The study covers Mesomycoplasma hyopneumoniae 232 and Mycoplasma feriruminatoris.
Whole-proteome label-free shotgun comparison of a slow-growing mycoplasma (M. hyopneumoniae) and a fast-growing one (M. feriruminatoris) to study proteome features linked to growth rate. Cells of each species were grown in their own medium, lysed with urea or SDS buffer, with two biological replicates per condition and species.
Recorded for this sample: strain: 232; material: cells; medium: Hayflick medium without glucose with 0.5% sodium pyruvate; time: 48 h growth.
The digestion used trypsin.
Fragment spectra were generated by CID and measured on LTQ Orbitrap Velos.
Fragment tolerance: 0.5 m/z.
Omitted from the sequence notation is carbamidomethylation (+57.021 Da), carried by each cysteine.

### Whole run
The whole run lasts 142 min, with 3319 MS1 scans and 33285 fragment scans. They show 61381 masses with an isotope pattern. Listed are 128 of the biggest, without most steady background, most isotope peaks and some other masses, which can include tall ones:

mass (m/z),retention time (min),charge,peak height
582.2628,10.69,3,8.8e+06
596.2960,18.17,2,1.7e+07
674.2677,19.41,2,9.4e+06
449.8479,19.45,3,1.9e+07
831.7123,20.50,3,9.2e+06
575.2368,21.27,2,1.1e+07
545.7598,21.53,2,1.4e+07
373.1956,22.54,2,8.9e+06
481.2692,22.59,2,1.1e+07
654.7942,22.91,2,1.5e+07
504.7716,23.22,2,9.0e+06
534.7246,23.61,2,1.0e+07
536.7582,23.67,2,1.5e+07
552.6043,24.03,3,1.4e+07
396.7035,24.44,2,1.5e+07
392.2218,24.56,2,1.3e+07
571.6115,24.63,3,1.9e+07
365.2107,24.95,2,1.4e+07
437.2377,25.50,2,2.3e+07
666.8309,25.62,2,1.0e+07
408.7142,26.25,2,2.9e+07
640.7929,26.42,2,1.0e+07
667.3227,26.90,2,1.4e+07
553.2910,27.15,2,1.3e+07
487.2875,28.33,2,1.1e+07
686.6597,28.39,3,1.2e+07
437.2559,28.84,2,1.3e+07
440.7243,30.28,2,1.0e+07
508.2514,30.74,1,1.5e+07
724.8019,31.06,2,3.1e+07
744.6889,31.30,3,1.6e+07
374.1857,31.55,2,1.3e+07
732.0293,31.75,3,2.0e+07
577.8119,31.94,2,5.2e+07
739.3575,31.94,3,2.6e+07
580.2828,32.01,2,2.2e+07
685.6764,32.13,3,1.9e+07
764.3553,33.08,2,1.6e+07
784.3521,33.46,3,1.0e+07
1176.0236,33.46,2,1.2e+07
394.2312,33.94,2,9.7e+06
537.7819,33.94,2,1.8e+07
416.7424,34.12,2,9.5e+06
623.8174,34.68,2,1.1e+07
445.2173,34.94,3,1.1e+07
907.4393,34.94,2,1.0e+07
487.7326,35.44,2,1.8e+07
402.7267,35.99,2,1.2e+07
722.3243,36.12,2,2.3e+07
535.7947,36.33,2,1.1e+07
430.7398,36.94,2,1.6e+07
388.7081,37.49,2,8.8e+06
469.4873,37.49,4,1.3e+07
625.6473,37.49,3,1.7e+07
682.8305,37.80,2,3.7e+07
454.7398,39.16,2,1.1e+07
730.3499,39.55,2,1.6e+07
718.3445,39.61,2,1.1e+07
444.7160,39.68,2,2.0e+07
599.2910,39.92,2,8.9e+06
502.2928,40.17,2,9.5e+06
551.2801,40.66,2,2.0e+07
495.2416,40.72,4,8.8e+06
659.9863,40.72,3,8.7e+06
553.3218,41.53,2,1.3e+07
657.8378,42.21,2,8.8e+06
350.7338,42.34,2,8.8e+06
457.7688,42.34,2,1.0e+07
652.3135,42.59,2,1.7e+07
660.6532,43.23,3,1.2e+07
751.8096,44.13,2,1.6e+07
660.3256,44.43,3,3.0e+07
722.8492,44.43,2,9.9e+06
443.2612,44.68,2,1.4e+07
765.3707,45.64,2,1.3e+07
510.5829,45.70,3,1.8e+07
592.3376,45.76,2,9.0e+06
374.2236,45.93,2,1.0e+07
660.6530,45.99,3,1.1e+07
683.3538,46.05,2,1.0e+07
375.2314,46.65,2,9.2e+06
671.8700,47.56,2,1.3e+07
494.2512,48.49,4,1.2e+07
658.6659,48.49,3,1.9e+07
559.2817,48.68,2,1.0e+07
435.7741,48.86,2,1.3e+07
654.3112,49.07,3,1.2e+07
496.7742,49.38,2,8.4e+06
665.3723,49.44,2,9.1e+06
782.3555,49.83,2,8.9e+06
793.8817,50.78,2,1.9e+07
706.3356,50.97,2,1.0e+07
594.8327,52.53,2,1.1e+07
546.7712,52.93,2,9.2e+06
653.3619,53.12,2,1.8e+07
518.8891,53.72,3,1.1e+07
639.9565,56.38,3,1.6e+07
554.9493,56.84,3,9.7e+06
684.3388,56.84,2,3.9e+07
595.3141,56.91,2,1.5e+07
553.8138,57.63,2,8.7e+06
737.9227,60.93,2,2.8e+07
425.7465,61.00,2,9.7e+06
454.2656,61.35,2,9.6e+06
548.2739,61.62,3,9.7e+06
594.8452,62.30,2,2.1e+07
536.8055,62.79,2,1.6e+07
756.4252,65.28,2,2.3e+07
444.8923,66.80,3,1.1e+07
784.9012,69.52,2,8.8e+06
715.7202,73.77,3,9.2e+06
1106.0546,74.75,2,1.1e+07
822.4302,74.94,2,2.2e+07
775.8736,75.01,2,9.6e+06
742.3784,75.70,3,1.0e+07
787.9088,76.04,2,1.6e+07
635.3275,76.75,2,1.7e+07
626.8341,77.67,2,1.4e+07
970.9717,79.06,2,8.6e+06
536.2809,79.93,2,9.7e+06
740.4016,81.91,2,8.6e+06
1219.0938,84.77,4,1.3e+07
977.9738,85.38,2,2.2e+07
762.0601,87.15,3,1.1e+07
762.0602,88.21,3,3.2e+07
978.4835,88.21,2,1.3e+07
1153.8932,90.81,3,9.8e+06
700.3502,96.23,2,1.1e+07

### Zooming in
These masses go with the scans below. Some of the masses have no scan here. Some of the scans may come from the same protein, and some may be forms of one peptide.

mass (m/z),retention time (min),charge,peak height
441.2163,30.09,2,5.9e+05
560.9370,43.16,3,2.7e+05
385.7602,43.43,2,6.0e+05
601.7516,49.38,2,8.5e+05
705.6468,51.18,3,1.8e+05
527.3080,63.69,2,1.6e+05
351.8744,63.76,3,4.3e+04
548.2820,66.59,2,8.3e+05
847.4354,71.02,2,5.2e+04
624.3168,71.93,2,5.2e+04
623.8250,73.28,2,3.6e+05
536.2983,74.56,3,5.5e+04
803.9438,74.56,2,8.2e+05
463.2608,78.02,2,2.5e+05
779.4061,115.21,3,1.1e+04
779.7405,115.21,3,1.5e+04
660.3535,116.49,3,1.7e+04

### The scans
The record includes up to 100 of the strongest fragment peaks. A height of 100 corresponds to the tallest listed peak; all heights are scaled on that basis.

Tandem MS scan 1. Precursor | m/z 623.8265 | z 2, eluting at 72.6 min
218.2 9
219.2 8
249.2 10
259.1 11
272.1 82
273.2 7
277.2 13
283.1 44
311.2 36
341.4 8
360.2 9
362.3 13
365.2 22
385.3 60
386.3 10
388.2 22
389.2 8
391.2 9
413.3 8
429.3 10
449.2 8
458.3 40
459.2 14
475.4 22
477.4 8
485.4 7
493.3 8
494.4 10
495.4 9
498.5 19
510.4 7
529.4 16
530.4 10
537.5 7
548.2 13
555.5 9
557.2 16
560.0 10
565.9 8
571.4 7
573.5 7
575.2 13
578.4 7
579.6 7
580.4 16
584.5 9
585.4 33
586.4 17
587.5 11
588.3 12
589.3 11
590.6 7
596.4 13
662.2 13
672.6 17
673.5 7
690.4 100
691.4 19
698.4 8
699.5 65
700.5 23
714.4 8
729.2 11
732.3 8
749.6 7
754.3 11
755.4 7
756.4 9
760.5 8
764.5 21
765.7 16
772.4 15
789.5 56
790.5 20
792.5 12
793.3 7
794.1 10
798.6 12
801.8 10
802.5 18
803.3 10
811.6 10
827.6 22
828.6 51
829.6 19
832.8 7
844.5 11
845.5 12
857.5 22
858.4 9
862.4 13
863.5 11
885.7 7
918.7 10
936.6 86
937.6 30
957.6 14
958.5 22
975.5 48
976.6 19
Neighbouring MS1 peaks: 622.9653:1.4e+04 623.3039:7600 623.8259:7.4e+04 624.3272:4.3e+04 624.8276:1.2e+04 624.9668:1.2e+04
Candidate: VGDFENSLLPR 99%
Matched peaks: y3 (385.3), y4 (498.5), y5 (585.4), y6 (699.5), y7 (828.6), y8 (975.5), b5 (548.2), b6 (662.2), b8 (862.4), b7-NH3 (732.3), a4 (391.2), b3 or y2 (272.1), y8-H2O or b9-H2O (957.6), y8-NH3 or b9-NH3 (958.5), y3 iso1 (386.3), y5 iso1 (586.4), y6 iso1 (700.5), y7 iso1 (829.6), y8 iso1 (976.6)

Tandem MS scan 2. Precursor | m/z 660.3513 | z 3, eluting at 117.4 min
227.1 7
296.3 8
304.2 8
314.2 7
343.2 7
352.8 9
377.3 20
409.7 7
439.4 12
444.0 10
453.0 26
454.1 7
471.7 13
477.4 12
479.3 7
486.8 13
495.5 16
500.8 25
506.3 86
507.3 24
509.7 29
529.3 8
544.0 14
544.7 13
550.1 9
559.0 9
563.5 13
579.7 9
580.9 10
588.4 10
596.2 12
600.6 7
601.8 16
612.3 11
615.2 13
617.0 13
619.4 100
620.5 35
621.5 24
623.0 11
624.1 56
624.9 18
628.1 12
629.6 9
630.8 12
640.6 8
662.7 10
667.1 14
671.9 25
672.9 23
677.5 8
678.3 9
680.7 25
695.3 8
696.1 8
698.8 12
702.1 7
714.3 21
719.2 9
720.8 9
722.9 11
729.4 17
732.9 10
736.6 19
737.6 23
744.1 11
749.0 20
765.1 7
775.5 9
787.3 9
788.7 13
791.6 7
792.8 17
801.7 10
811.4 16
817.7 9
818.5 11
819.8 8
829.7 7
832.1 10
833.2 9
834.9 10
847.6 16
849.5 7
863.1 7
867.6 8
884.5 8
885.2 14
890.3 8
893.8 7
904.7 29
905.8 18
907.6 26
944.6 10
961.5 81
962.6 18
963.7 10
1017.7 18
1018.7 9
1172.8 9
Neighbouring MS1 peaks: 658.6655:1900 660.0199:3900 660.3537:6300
Candidate: SPEIHIN[+0.9840]LINDLLEMAR 70%; alternatively SPEIHINLINDLLEMAR via the M+1 peak 10%; alternatively SPEIHINLIN[+0.9840]DLLEMAR 10%
Matched peaks under the best match: y3 (377.3), y4 (506.3), y5 (619.4), y7 (847.6), y8 (961.5), b3 (314.2), b6 (677.5), b11^2+ (624.1), b13^2+ (737.6), b15^2+ (867.6), b3-H2O (296.3), b7-NH3 (775.5), y4 iso1 (507.3), y5 iso1 (620.5), y8 iso1 (962.6)

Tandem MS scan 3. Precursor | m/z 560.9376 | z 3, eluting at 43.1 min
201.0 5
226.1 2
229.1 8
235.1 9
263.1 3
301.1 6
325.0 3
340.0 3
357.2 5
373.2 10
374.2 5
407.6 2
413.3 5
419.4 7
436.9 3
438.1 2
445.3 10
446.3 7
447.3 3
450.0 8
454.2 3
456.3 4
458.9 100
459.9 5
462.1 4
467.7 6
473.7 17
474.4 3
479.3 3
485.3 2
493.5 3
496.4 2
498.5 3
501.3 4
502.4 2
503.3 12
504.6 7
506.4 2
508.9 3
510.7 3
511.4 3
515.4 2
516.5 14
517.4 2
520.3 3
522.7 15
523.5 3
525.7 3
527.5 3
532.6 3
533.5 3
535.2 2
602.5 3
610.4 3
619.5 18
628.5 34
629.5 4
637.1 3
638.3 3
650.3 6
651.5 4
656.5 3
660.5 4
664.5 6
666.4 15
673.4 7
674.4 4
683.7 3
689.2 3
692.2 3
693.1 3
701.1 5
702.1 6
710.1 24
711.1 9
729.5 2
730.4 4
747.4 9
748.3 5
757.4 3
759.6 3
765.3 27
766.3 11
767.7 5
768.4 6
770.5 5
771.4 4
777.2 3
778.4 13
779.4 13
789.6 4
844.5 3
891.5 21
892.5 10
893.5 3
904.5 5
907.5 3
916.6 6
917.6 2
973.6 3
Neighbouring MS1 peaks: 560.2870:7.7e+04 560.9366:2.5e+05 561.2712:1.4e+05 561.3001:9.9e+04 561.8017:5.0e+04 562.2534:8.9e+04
Candidate: DFYHSN[+0.9840]SRPTLTNK 98%
Matched peaks: y6 (673.4), y8 (916.6), y8^2+ (458.9), y9^2+ (516.5), y11^2+ (628.5), y12^2+ (710.1), y12^3+ (473.7), y13^3+ (522.7), b2 (263.1), b5 (650.3), b6 (765.3), y8-H2O^2+ (450.0), y11-H2O^2+ (619.5), b6-H2O (747.4), a2 (235.1), y6 iso1 (674.4), b6 iso1 (766.3), y8 iso1 (917.6)

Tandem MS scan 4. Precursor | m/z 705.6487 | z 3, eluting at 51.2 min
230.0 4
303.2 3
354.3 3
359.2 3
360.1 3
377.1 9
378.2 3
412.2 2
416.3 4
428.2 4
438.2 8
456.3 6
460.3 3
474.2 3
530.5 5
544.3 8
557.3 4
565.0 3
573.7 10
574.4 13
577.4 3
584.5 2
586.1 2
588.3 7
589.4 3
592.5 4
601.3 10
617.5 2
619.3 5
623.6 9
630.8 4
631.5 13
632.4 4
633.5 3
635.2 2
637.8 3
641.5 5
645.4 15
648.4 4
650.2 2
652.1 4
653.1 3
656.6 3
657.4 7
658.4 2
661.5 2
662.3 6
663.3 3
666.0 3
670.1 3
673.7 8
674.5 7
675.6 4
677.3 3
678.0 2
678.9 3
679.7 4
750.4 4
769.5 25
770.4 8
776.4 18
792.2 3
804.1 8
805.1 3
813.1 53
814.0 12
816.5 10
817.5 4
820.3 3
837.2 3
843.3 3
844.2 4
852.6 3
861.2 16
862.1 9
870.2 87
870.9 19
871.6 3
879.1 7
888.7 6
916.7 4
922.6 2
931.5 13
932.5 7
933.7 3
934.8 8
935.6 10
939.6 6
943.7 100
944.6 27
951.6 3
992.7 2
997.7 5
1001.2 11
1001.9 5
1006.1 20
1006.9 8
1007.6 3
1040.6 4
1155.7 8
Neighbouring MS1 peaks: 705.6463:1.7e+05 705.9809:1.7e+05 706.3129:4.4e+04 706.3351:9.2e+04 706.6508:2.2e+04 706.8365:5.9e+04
Candidate: NDFNSFEDSKN[+0.9840]DIQNQAK 90%
Matched peaks: y4 (460.3), y5 (588.3), y7 (816.5), y8 (931.5), y10^2+ (573.7), y11^2+ (631.5), y13^2+ (769.5), y14^2+ (813.1), y15^2+ (870.2), y16^2+ (943.7), y17^2+ (1001.2), b2 (230.0), b3 (377.1), b3 iso1 (378.2), y5 iso1 (589.4), y7 iso1 (817.5), y8 iso1 (932.5)

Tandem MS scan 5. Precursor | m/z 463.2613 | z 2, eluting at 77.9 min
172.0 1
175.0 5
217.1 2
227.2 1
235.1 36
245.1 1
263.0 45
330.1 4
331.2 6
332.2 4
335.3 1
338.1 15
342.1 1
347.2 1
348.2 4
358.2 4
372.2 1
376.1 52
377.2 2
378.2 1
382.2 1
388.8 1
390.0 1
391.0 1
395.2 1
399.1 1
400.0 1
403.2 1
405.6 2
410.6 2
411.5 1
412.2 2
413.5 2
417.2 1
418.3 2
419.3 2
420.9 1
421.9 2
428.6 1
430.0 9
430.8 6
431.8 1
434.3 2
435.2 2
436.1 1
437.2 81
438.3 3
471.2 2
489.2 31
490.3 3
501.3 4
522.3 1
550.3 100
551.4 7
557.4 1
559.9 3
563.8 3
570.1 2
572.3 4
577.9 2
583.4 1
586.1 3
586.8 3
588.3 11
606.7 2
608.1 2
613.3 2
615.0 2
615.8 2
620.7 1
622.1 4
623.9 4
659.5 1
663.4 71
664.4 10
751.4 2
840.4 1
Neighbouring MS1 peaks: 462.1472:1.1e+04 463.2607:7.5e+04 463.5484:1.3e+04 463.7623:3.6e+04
Candidate: DFLIVYR 99%
Matched peaks: y1 (175.0), y2 (338.1), y3 (437.2), y4 (550.3), y5 (663.4), b2 (263.0), b3 (376.1), b4 (489.2), b5 (588.3), b6 (751.4), b3-H2O (358.2), a2 (235.1), a3 (348.2), b3 iso1 (377.2), y3 iso1 (438.3), b4 iso1 (490.3), y4 iso1 (551.4), y5 iso1 (664.4)

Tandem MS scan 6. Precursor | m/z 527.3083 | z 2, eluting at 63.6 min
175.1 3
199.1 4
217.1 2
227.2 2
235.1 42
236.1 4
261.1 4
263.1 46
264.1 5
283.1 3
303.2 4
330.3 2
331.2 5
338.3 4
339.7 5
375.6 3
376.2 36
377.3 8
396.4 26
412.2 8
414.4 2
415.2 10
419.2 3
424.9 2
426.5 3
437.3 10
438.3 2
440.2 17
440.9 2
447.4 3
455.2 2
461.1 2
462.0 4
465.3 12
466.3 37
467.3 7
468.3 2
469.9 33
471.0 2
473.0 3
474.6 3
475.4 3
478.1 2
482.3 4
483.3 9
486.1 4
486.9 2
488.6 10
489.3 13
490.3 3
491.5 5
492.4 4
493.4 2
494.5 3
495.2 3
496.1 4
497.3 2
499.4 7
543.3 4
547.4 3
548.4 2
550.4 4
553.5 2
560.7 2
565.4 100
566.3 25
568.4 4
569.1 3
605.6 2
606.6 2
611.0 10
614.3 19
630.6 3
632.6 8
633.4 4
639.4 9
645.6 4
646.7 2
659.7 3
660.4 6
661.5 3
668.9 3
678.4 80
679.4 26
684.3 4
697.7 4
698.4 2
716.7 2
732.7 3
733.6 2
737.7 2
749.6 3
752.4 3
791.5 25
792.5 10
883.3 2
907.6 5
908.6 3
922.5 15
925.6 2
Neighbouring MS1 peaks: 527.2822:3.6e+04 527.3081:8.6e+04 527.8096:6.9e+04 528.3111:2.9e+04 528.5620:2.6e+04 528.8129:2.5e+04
Against scan 5, this peptide measures about 128.09 Da heavier. The peaks in common include that scan's b2, b3 and b4. Shifted by that mass: scan 5's y1 to 303.2 (y2 here), y2 to 466.3 (y3 here), y3 to 565.4 (y4 here), y4 to 678.4 (y5 here), y5 to 791.5 (y6 here).
Candidate: DFLIVYRK 99%
Matched peaks: y2 (303.2), y3 (466.3), y4 (565.4), y5 (678.4), y6 (791.5), y6^2+ (396.4), y7^2+ (469.9), b2 (263.1), b3 (376.2), b4 (489.3), a2 (235.1), b3 iso1 (377.3), y3 iso1 (467.3), b4 iso1 (490.3), y4 iso1 (566.3), y5 iso1 (679.4), y6 iso1 (792.5)

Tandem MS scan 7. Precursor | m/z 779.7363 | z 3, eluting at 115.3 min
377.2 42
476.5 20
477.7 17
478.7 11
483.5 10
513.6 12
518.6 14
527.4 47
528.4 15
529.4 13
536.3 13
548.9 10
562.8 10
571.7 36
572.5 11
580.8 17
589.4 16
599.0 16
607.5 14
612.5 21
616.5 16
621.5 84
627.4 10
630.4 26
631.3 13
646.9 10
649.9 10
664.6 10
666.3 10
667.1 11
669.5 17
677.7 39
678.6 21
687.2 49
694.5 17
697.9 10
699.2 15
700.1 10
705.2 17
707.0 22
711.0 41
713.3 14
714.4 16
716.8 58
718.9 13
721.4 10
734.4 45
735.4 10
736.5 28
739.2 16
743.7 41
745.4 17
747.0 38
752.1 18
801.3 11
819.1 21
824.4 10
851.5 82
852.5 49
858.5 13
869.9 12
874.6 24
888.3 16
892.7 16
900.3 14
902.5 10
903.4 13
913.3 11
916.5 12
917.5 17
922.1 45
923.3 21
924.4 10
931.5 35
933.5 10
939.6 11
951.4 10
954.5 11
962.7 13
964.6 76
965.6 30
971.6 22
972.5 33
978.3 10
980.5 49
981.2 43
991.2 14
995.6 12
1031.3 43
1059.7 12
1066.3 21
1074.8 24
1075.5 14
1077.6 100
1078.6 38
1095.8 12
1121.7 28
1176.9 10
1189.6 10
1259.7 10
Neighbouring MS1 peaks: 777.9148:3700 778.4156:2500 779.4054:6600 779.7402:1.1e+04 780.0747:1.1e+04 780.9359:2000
Candidate: TSPDKSEWQTVILDFIVTEK via the M+1 peak 85%; alternatively none of these 15%
Matched peaks: y3 (377.2), y5 (589.4), y6 (736.5), y7 (851.5), y8 (964.6), y9 (1077.6), y18^2+ (1074.8), y18^3+ (716.8), b7 (745.4), b10^2+ (580.8), b11 (1259.7), b12^2+ (687.2), b13^2+ (743.7), b15^2+ (874.6), b17^2+ (980.5), b18^2+ (1031.3), b19^2+ (1095.8), b11-H2O^2+ (621.5), b13-H2O^2+ (734.4), b16-H2O^2+ (922.1), b11^2+ or y11-H2O^2+ (630.4), y7 iso1 (852.5), y8 iso1 (965.6), y9 iso1 (1078.6)

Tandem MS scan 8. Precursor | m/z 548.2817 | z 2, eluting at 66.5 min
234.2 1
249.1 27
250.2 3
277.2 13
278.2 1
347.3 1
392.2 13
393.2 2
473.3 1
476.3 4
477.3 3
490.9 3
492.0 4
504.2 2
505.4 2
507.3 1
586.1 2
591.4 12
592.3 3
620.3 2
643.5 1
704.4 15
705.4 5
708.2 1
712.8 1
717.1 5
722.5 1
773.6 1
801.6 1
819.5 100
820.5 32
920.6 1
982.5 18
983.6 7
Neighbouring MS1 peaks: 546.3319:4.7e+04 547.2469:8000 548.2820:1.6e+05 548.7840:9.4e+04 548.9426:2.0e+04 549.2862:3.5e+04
Candidate: IYDLDELSK 99%
Matched peaks: y2 (234.2), y3 (347.3), y4 (476.3), y5 (591.4), y6 (704.4), y7 (819.5), y8 (982.5), y8^2+ (492.0), b2 (277.2), b3 (392.2), b5 (620.3), a2 (249.1), b3 iso1 (393.2), y6 iso1 (705.4), y7 iso1 (820.5), y8 iso1 (983.6)

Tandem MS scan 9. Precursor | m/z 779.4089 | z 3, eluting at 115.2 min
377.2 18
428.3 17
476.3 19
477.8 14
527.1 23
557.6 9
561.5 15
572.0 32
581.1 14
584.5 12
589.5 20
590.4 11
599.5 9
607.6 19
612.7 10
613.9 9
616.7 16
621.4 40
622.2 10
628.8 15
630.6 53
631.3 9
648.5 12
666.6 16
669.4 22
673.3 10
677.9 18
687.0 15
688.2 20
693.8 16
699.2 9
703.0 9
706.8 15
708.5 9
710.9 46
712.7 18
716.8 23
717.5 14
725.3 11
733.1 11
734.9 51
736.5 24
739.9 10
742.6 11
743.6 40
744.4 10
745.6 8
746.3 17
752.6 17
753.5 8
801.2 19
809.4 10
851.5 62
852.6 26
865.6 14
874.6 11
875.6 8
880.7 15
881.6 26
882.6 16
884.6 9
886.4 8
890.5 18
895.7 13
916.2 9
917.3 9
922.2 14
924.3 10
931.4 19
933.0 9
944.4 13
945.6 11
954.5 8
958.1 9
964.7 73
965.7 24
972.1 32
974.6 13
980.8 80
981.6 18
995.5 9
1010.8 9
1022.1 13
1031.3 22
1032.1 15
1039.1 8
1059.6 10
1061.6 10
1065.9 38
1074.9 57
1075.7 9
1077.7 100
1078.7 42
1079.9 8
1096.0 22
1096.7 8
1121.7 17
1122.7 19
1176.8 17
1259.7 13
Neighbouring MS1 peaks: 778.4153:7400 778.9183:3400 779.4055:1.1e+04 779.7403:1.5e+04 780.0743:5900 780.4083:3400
Candidate: TSPDKSEWQTVILDFIVTEK 99%
Matched peaks: y3 (377.2), y4 (476.3), y5 (589.5), y6 (736.5), y7 (851.5), y8 (964.7), y9 (1077.7), y10 (1176.8), y18^2+ (1074.9), b9 (1059.6), b10^2+ (581.1), b11 (1259.7), b11^2+ (630.6), b12^2+ (687.0), b13^2+ (743.6), b14^2+ (801.2), b15^2+ (874.6), b17^2+ (980.8), b18^2+ (1031.3), b19^2+ (1096.0), b10-H2O^2+ (572.0), b8 or b16^2+ (931.4), y7 iso1 (852.6), y8 iso1 (965.7), y9 iso1 (1078.7)

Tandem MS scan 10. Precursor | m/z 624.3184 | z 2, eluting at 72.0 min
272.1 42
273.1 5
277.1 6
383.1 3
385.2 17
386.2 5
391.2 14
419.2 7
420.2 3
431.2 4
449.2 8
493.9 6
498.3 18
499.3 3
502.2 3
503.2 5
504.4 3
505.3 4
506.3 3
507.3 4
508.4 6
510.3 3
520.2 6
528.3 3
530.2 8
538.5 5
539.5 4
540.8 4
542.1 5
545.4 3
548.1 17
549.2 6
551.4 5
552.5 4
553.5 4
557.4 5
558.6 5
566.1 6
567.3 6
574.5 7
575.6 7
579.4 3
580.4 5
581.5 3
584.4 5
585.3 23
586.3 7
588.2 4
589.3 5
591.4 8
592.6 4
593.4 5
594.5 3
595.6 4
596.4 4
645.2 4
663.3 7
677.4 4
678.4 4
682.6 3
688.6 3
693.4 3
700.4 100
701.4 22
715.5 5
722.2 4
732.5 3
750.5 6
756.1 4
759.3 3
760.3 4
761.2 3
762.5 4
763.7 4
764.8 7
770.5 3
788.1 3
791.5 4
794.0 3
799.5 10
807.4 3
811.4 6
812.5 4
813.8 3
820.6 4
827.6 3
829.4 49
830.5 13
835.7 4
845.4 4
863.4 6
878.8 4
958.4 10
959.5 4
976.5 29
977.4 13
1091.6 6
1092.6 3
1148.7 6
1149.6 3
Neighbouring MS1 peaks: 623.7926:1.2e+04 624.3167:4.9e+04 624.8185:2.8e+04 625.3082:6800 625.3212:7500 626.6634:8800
Against scan 1, the neutral mass is about 0.98 Da heavier. Shared peaks include scan 1's b5, y3, y4 and y5.
Candidate: VGDFEN[+0.9840]SLLPR 99%
Matched peaks: y3 (385.2), y4 (498.3), y5 (585.3), y6 (700.4), y7 (829.4), y8 (976.5), y9 (1091.6), b4 (419.2), b5 (548.1), b6 (663.3), b8 (863.4), y5-H2O (567.3), y7-H2O (811.4), b5-H2O (530.2), b8-H2O (845.4), a4 (391.2), y2 or b3 (272.1), b9-H2O or y8-H2O (958.4), y3 iso1 (386.2), y4 iso1 (499.3), b5 iso1 (549.2), y5 iso1 (586.3), y6 iso1 (701.4), y7 iso1 (830.5), y8 iso1 (977.4), y9 iso1 (1092.6)

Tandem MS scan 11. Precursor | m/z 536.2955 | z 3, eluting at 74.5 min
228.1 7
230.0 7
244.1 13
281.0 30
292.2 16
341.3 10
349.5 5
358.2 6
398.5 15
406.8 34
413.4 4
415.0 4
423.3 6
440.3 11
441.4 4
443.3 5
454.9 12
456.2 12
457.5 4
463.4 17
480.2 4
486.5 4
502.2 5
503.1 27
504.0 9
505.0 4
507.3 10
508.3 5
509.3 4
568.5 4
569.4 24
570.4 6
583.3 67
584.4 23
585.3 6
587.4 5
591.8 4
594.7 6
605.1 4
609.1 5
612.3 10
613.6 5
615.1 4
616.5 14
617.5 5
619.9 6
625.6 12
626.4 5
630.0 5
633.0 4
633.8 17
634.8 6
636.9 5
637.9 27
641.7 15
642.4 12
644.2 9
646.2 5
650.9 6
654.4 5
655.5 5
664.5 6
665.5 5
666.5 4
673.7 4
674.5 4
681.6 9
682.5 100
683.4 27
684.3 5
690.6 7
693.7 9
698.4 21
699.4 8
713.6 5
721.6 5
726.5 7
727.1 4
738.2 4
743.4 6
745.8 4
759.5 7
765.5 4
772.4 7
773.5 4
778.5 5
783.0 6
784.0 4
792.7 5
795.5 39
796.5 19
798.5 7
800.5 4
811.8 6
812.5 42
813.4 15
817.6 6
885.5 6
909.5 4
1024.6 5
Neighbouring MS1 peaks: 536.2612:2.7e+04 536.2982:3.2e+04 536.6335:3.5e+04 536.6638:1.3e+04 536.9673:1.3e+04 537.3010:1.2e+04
Candidate: VQLVELINDPQNPK 90%
Matched peaks: y2 (244.1), y3 (358.2), y5 (583.3), y5^2+ (292.2), y6 (698.4), y7 (812.5), y7^2+ (406.8), y8^2+ (463.4), y11^2+ (633.8), b2 (228.1), b3 (341.3), b4 (440.3), b5 (569.4), b7 (795.5), b7^2+ (398.5), b8 (909.5), b9 (1024.6), b11^2+ (625.6), b4-NH3 (423.3), b6-H2O (664.5), b11-H2O^2+ (616.5), b6 or b12^2+ (682.5), b4 iso1 (441.4), b5 iso1 (570.4), y6 iso1 (699.4), b7 iso1 (796.5), y7 iso1 (813.4)

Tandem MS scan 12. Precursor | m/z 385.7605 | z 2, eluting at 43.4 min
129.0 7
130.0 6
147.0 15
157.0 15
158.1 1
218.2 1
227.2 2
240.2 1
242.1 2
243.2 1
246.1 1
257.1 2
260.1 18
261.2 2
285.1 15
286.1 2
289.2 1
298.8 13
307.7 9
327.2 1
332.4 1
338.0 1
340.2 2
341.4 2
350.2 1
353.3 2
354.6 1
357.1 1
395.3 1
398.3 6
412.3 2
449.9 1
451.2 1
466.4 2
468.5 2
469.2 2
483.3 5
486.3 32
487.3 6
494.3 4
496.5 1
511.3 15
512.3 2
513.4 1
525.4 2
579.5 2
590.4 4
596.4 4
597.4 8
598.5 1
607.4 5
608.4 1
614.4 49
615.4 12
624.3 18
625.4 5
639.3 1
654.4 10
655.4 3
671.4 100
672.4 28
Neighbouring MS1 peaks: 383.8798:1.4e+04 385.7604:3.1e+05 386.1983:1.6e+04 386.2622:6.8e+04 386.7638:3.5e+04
Candidate: VGQIIIK 99%
Matched peaks: y1 (147.0), y2 (260.1), y4 (486.3), y5 (614.4), y5^2+ (307.7), y6 (671.4), b2 (157.0), b3 (285.1), b4 (398.3), b5 (511.3), b6 (624.3), y2-H2O (242.1), y5-NH3 (597.4), y6-NH3 (654.4), b5-NH3 (494.3), b6-NH3 (607.4), a5 (483.3), y4 iso1 (487.3), b5 iso1 (512.3), y5-NH3 iso1 (598.5), b6-NH3 iso1 (608.4), y5 iso1 (615.4), b6 iso1 (625.4), y6-NH3 iso1 (655.4), y6 iso1 (672.4)

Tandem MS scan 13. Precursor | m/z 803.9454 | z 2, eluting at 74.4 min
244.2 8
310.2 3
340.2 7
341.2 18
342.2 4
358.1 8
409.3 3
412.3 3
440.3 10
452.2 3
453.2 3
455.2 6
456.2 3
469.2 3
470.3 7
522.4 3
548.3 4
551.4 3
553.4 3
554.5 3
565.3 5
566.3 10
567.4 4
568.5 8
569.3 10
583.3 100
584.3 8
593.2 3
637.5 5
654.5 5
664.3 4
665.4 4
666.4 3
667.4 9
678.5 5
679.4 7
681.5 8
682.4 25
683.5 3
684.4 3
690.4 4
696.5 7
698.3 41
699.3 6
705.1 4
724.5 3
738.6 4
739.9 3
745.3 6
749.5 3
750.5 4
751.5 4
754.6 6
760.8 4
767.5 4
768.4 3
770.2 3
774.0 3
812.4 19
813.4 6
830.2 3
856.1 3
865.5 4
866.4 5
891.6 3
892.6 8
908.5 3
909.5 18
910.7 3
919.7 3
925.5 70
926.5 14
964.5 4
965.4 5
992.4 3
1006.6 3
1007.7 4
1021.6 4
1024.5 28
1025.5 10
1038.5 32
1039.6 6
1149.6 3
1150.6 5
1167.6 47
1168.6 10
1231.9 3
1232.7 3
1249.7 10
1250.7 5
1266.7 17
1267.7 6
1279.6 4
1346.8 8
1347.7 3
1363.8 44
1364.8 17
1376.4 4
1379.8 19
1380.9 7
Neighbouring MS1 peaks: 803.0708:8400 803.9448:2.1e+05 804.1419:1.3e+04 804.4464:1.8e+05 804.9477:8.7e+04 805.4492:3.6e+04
The same neutral mass as scan 11, in a different charge state and at about the same time. Recurring here: that scan's b5, b8, b9, y2, y3, y5, y6 and y7.
Candidate: VQLVELINDPQNPK 99%
Matched peaks: y2 (244.2), y3 (358.1), y5 (583.3), y6 (698.3), y7 (812.4), y8 (925.5), y9 (1038.5), y10 (1167.6), y11 (1266.7), y12 (1379.8), b3 (341.2), b4 (440.3), b5 (569.3), b6 (682.4), b8 (909.5), b9 (1024.5), b11 (1249.7), b12 (1363.8), y3-H2O (340.2), y4-NH3 (469.2), y5-H2O (565.3), y5-NH3 (566.3), y8-NH3 (908.5), y9-NH3 (1021.6), y10-H2O (1149.6), y10-NH3 (1150.6), b5-H2O (551.4), b6-H2O (664.3), b8-H2O (891.6), b8-NH3 (892.6), b9-H2O (1006.6), b12-NH3 (1346.8), a4 (412.3), a6 (654.5), a7 (767.5), y5-NH3 iso1 (567.4), b6 iso1 (683.5), y6 iso1 (699.3), y7 iso1 (813.4), b8 iso1 (910.7), y8 iso1 (926.5), b9 iso1 (1025.5), y9 iso1 (1039.6), y10 iso1 (1168.6), b11 iso1 (1250.7), y11 iso1 (1267.7), b12-NH3 iso1 (1347.7), b12 iso1 (1364.8), y12 iso1 (1380.9)

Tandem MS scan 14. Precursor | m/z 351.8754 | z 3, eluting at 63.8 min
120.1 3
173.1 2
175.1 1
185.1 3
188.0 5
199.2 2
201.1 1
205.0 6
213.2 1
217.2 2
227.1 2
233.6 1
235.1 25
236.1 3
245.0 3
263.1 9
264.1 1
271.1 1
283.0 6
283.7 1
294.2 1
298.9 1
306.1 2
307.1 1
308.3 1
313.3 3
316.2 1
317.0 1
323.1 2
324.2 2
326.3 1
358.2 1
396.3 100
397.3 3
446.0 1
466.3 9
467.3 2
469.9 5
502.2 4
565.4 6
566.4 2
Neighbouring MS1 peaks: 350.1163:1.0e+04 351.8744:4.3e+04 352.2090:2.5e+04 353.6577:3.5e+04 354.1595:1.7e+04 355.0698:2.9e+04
The same neutral mass as scan 6, in a different charge state and at about the same time. The peaks in common include that scan's b2, y3, y4, y6^2+ and y7^2+.
Candidate: DFLIVYRK 90%
Matched peaks: y3 (466.3), y4 (565.4), y6^2+ (396.3), y7^2+ (469.9), b2 (263.1), a2 (235.1), immonium F (120.1), y3 iso1 (467.3), y4 iso1 (566.4)

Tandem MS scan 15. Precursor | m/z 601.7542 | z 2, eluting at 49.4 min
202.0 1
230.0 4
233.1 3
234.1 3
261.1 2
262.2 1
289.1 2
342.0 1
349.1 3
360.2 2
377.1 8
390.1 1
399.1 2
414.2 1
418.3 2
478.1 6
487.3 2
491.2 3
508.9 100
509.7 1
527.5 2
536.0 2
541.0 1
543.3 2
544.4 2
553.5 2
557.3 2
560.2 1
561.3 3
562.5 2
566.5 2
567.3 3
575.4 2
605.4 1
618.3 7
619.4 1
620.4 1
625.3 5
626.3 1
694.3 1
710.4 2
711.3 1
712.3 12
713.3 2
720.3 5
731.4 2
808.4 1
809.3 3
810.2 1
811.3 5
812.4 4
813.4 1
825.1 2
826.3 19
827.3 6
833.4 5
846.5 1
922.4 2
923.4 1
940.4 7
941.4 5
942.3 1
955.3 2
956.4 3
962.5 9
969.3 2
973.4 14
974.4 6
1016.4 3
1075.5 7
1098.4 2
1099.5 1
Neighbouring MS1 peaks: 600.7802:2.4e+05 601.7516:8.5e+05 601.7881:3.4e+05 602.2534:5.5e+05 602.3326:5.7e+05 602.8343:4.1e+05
Candidate: NDFNSFEDSK 99%
Matched peaks: y2 (234.1), y4 (478.1), y5 (625.3), y6 (712.3), y7 (826.3), y8 (973.4), b2 (230.0), b3 (377.1), b4 (491.2), y7-NH3 (809.3), y8-NH3 (956.4), b5-NH3 (561.3), y5 iso1 (626.3), y6 iso1 (713.3), y7-NH3 iso1 (810.2), y7 iso1 (827.3), y8 iso1 (974.4)

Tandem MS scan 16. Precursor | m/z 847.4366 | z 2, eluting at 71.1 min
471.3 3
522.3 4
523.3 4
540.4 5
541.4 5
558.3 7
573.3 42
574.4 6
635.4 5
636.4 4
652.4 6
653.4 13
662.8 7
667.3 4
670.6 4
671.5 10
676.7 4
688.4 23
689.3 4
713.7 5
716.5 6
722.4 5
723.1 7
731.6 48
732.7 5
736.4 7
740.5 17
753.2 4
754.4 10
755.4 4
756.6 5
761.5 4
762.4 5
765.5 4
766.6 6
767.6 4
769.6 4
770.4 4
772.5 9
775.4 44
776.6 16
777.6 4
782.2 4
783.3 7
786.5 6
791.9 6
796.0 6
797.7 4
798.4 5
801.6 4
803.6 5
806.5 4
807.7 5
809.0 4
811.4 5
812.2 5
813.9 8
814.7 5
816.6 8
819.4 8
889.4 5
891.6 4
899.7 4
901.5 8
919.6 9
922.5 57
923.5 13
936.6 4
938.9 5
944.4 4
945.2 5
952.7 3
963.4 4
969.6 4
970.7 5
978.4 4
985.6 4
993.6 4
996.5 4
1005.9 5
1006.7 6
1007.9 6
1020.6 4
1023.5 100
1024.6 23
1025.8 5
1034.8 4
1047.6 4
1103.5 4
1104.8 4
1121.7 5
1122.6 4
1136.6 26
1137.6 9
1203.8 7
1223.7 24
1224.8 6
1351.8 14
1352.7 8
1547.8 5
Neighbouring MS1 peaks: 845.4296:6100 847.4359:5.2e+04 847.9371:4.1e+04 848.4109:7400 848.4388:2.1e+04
Candidate: TLQQSITFSDPESIK 99%
Matched peaks: y5 (573.3), y6 (688.4), y7 (775.4), y8 (922.5), y9 (1023.5), y10 (1136.6), y11 (1223.7), y12 (1351.8), y13^2+ (740.5), b4 (471.3), b5 (558.3), b6 (671.5), b7 (772.5), b8 (919.6), b10 (1121.7), b14 (1547.8), y13-H2O^2+ (731.6), b5-H2O (540.4), b5-NH3 (541.4), b6-H2O (653.4), b7-H2O (754.4), b8-H2O (901.5), y5 iso1 (574.4), y6 iso1 (689.3), y8 iso1 (923.5), y9 iso1 (1024.6), b10 iso1 (1122.6), y10 iso1 (1137.6), y11 iso1 (1224.8), y12 iso1 (1352.7)

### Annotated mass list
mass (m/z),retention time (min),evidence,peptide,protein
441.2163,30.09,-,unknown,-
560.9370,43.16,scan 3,DFYHSN[+0.9840]SRPTLTNK,lon
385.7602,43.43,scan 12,VGQIIIK,lon
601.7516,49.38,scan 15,NDFNSFEDSK,lon
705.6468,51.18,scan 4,NDFNSFEDSKN[+0.9840]DIQNQAK,lon
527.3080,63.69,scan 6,DFLIVYRK,lon
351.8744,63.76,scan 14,DFLIVYRK,lon
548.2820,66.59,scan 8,IYDLDELSK,lon
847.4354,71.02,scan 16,TLQQSITFSDPESIK,lon
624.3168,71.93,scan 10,VGDFEN[+0.9840]SLLPR,lon
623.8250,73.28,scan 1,VGDFENSLLPR,lon
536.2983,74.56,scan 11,VQLVELINDPQNPK,lon
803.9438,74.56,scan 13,VQLVELINDPQNPK,lon
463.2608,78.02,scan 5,DFLIVYR,lon
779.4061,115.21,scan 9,TSPDKSEWQTVILDFIVTEK,lon
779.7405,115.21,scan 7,TSPDKSEWQTVILDFIVTEK via the M+1 peak,lon
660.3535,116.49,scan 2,SPEIHIN[+0.9840]LINDLLEMAR (uncertain),lon

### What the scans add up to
- Scans 1, 2, 3, 4, 5, 6, 7, 8, 9, 10, 11, 12, 13, 14, 15 and 16: 12 peptides of Lon protease (lon, Q600B5, Mesomycoplasma hyopneumoniae). These scans cover residues 20-34, 38-59, 78-95, 101-120, 134-174 and 182-198 of its 870 residues.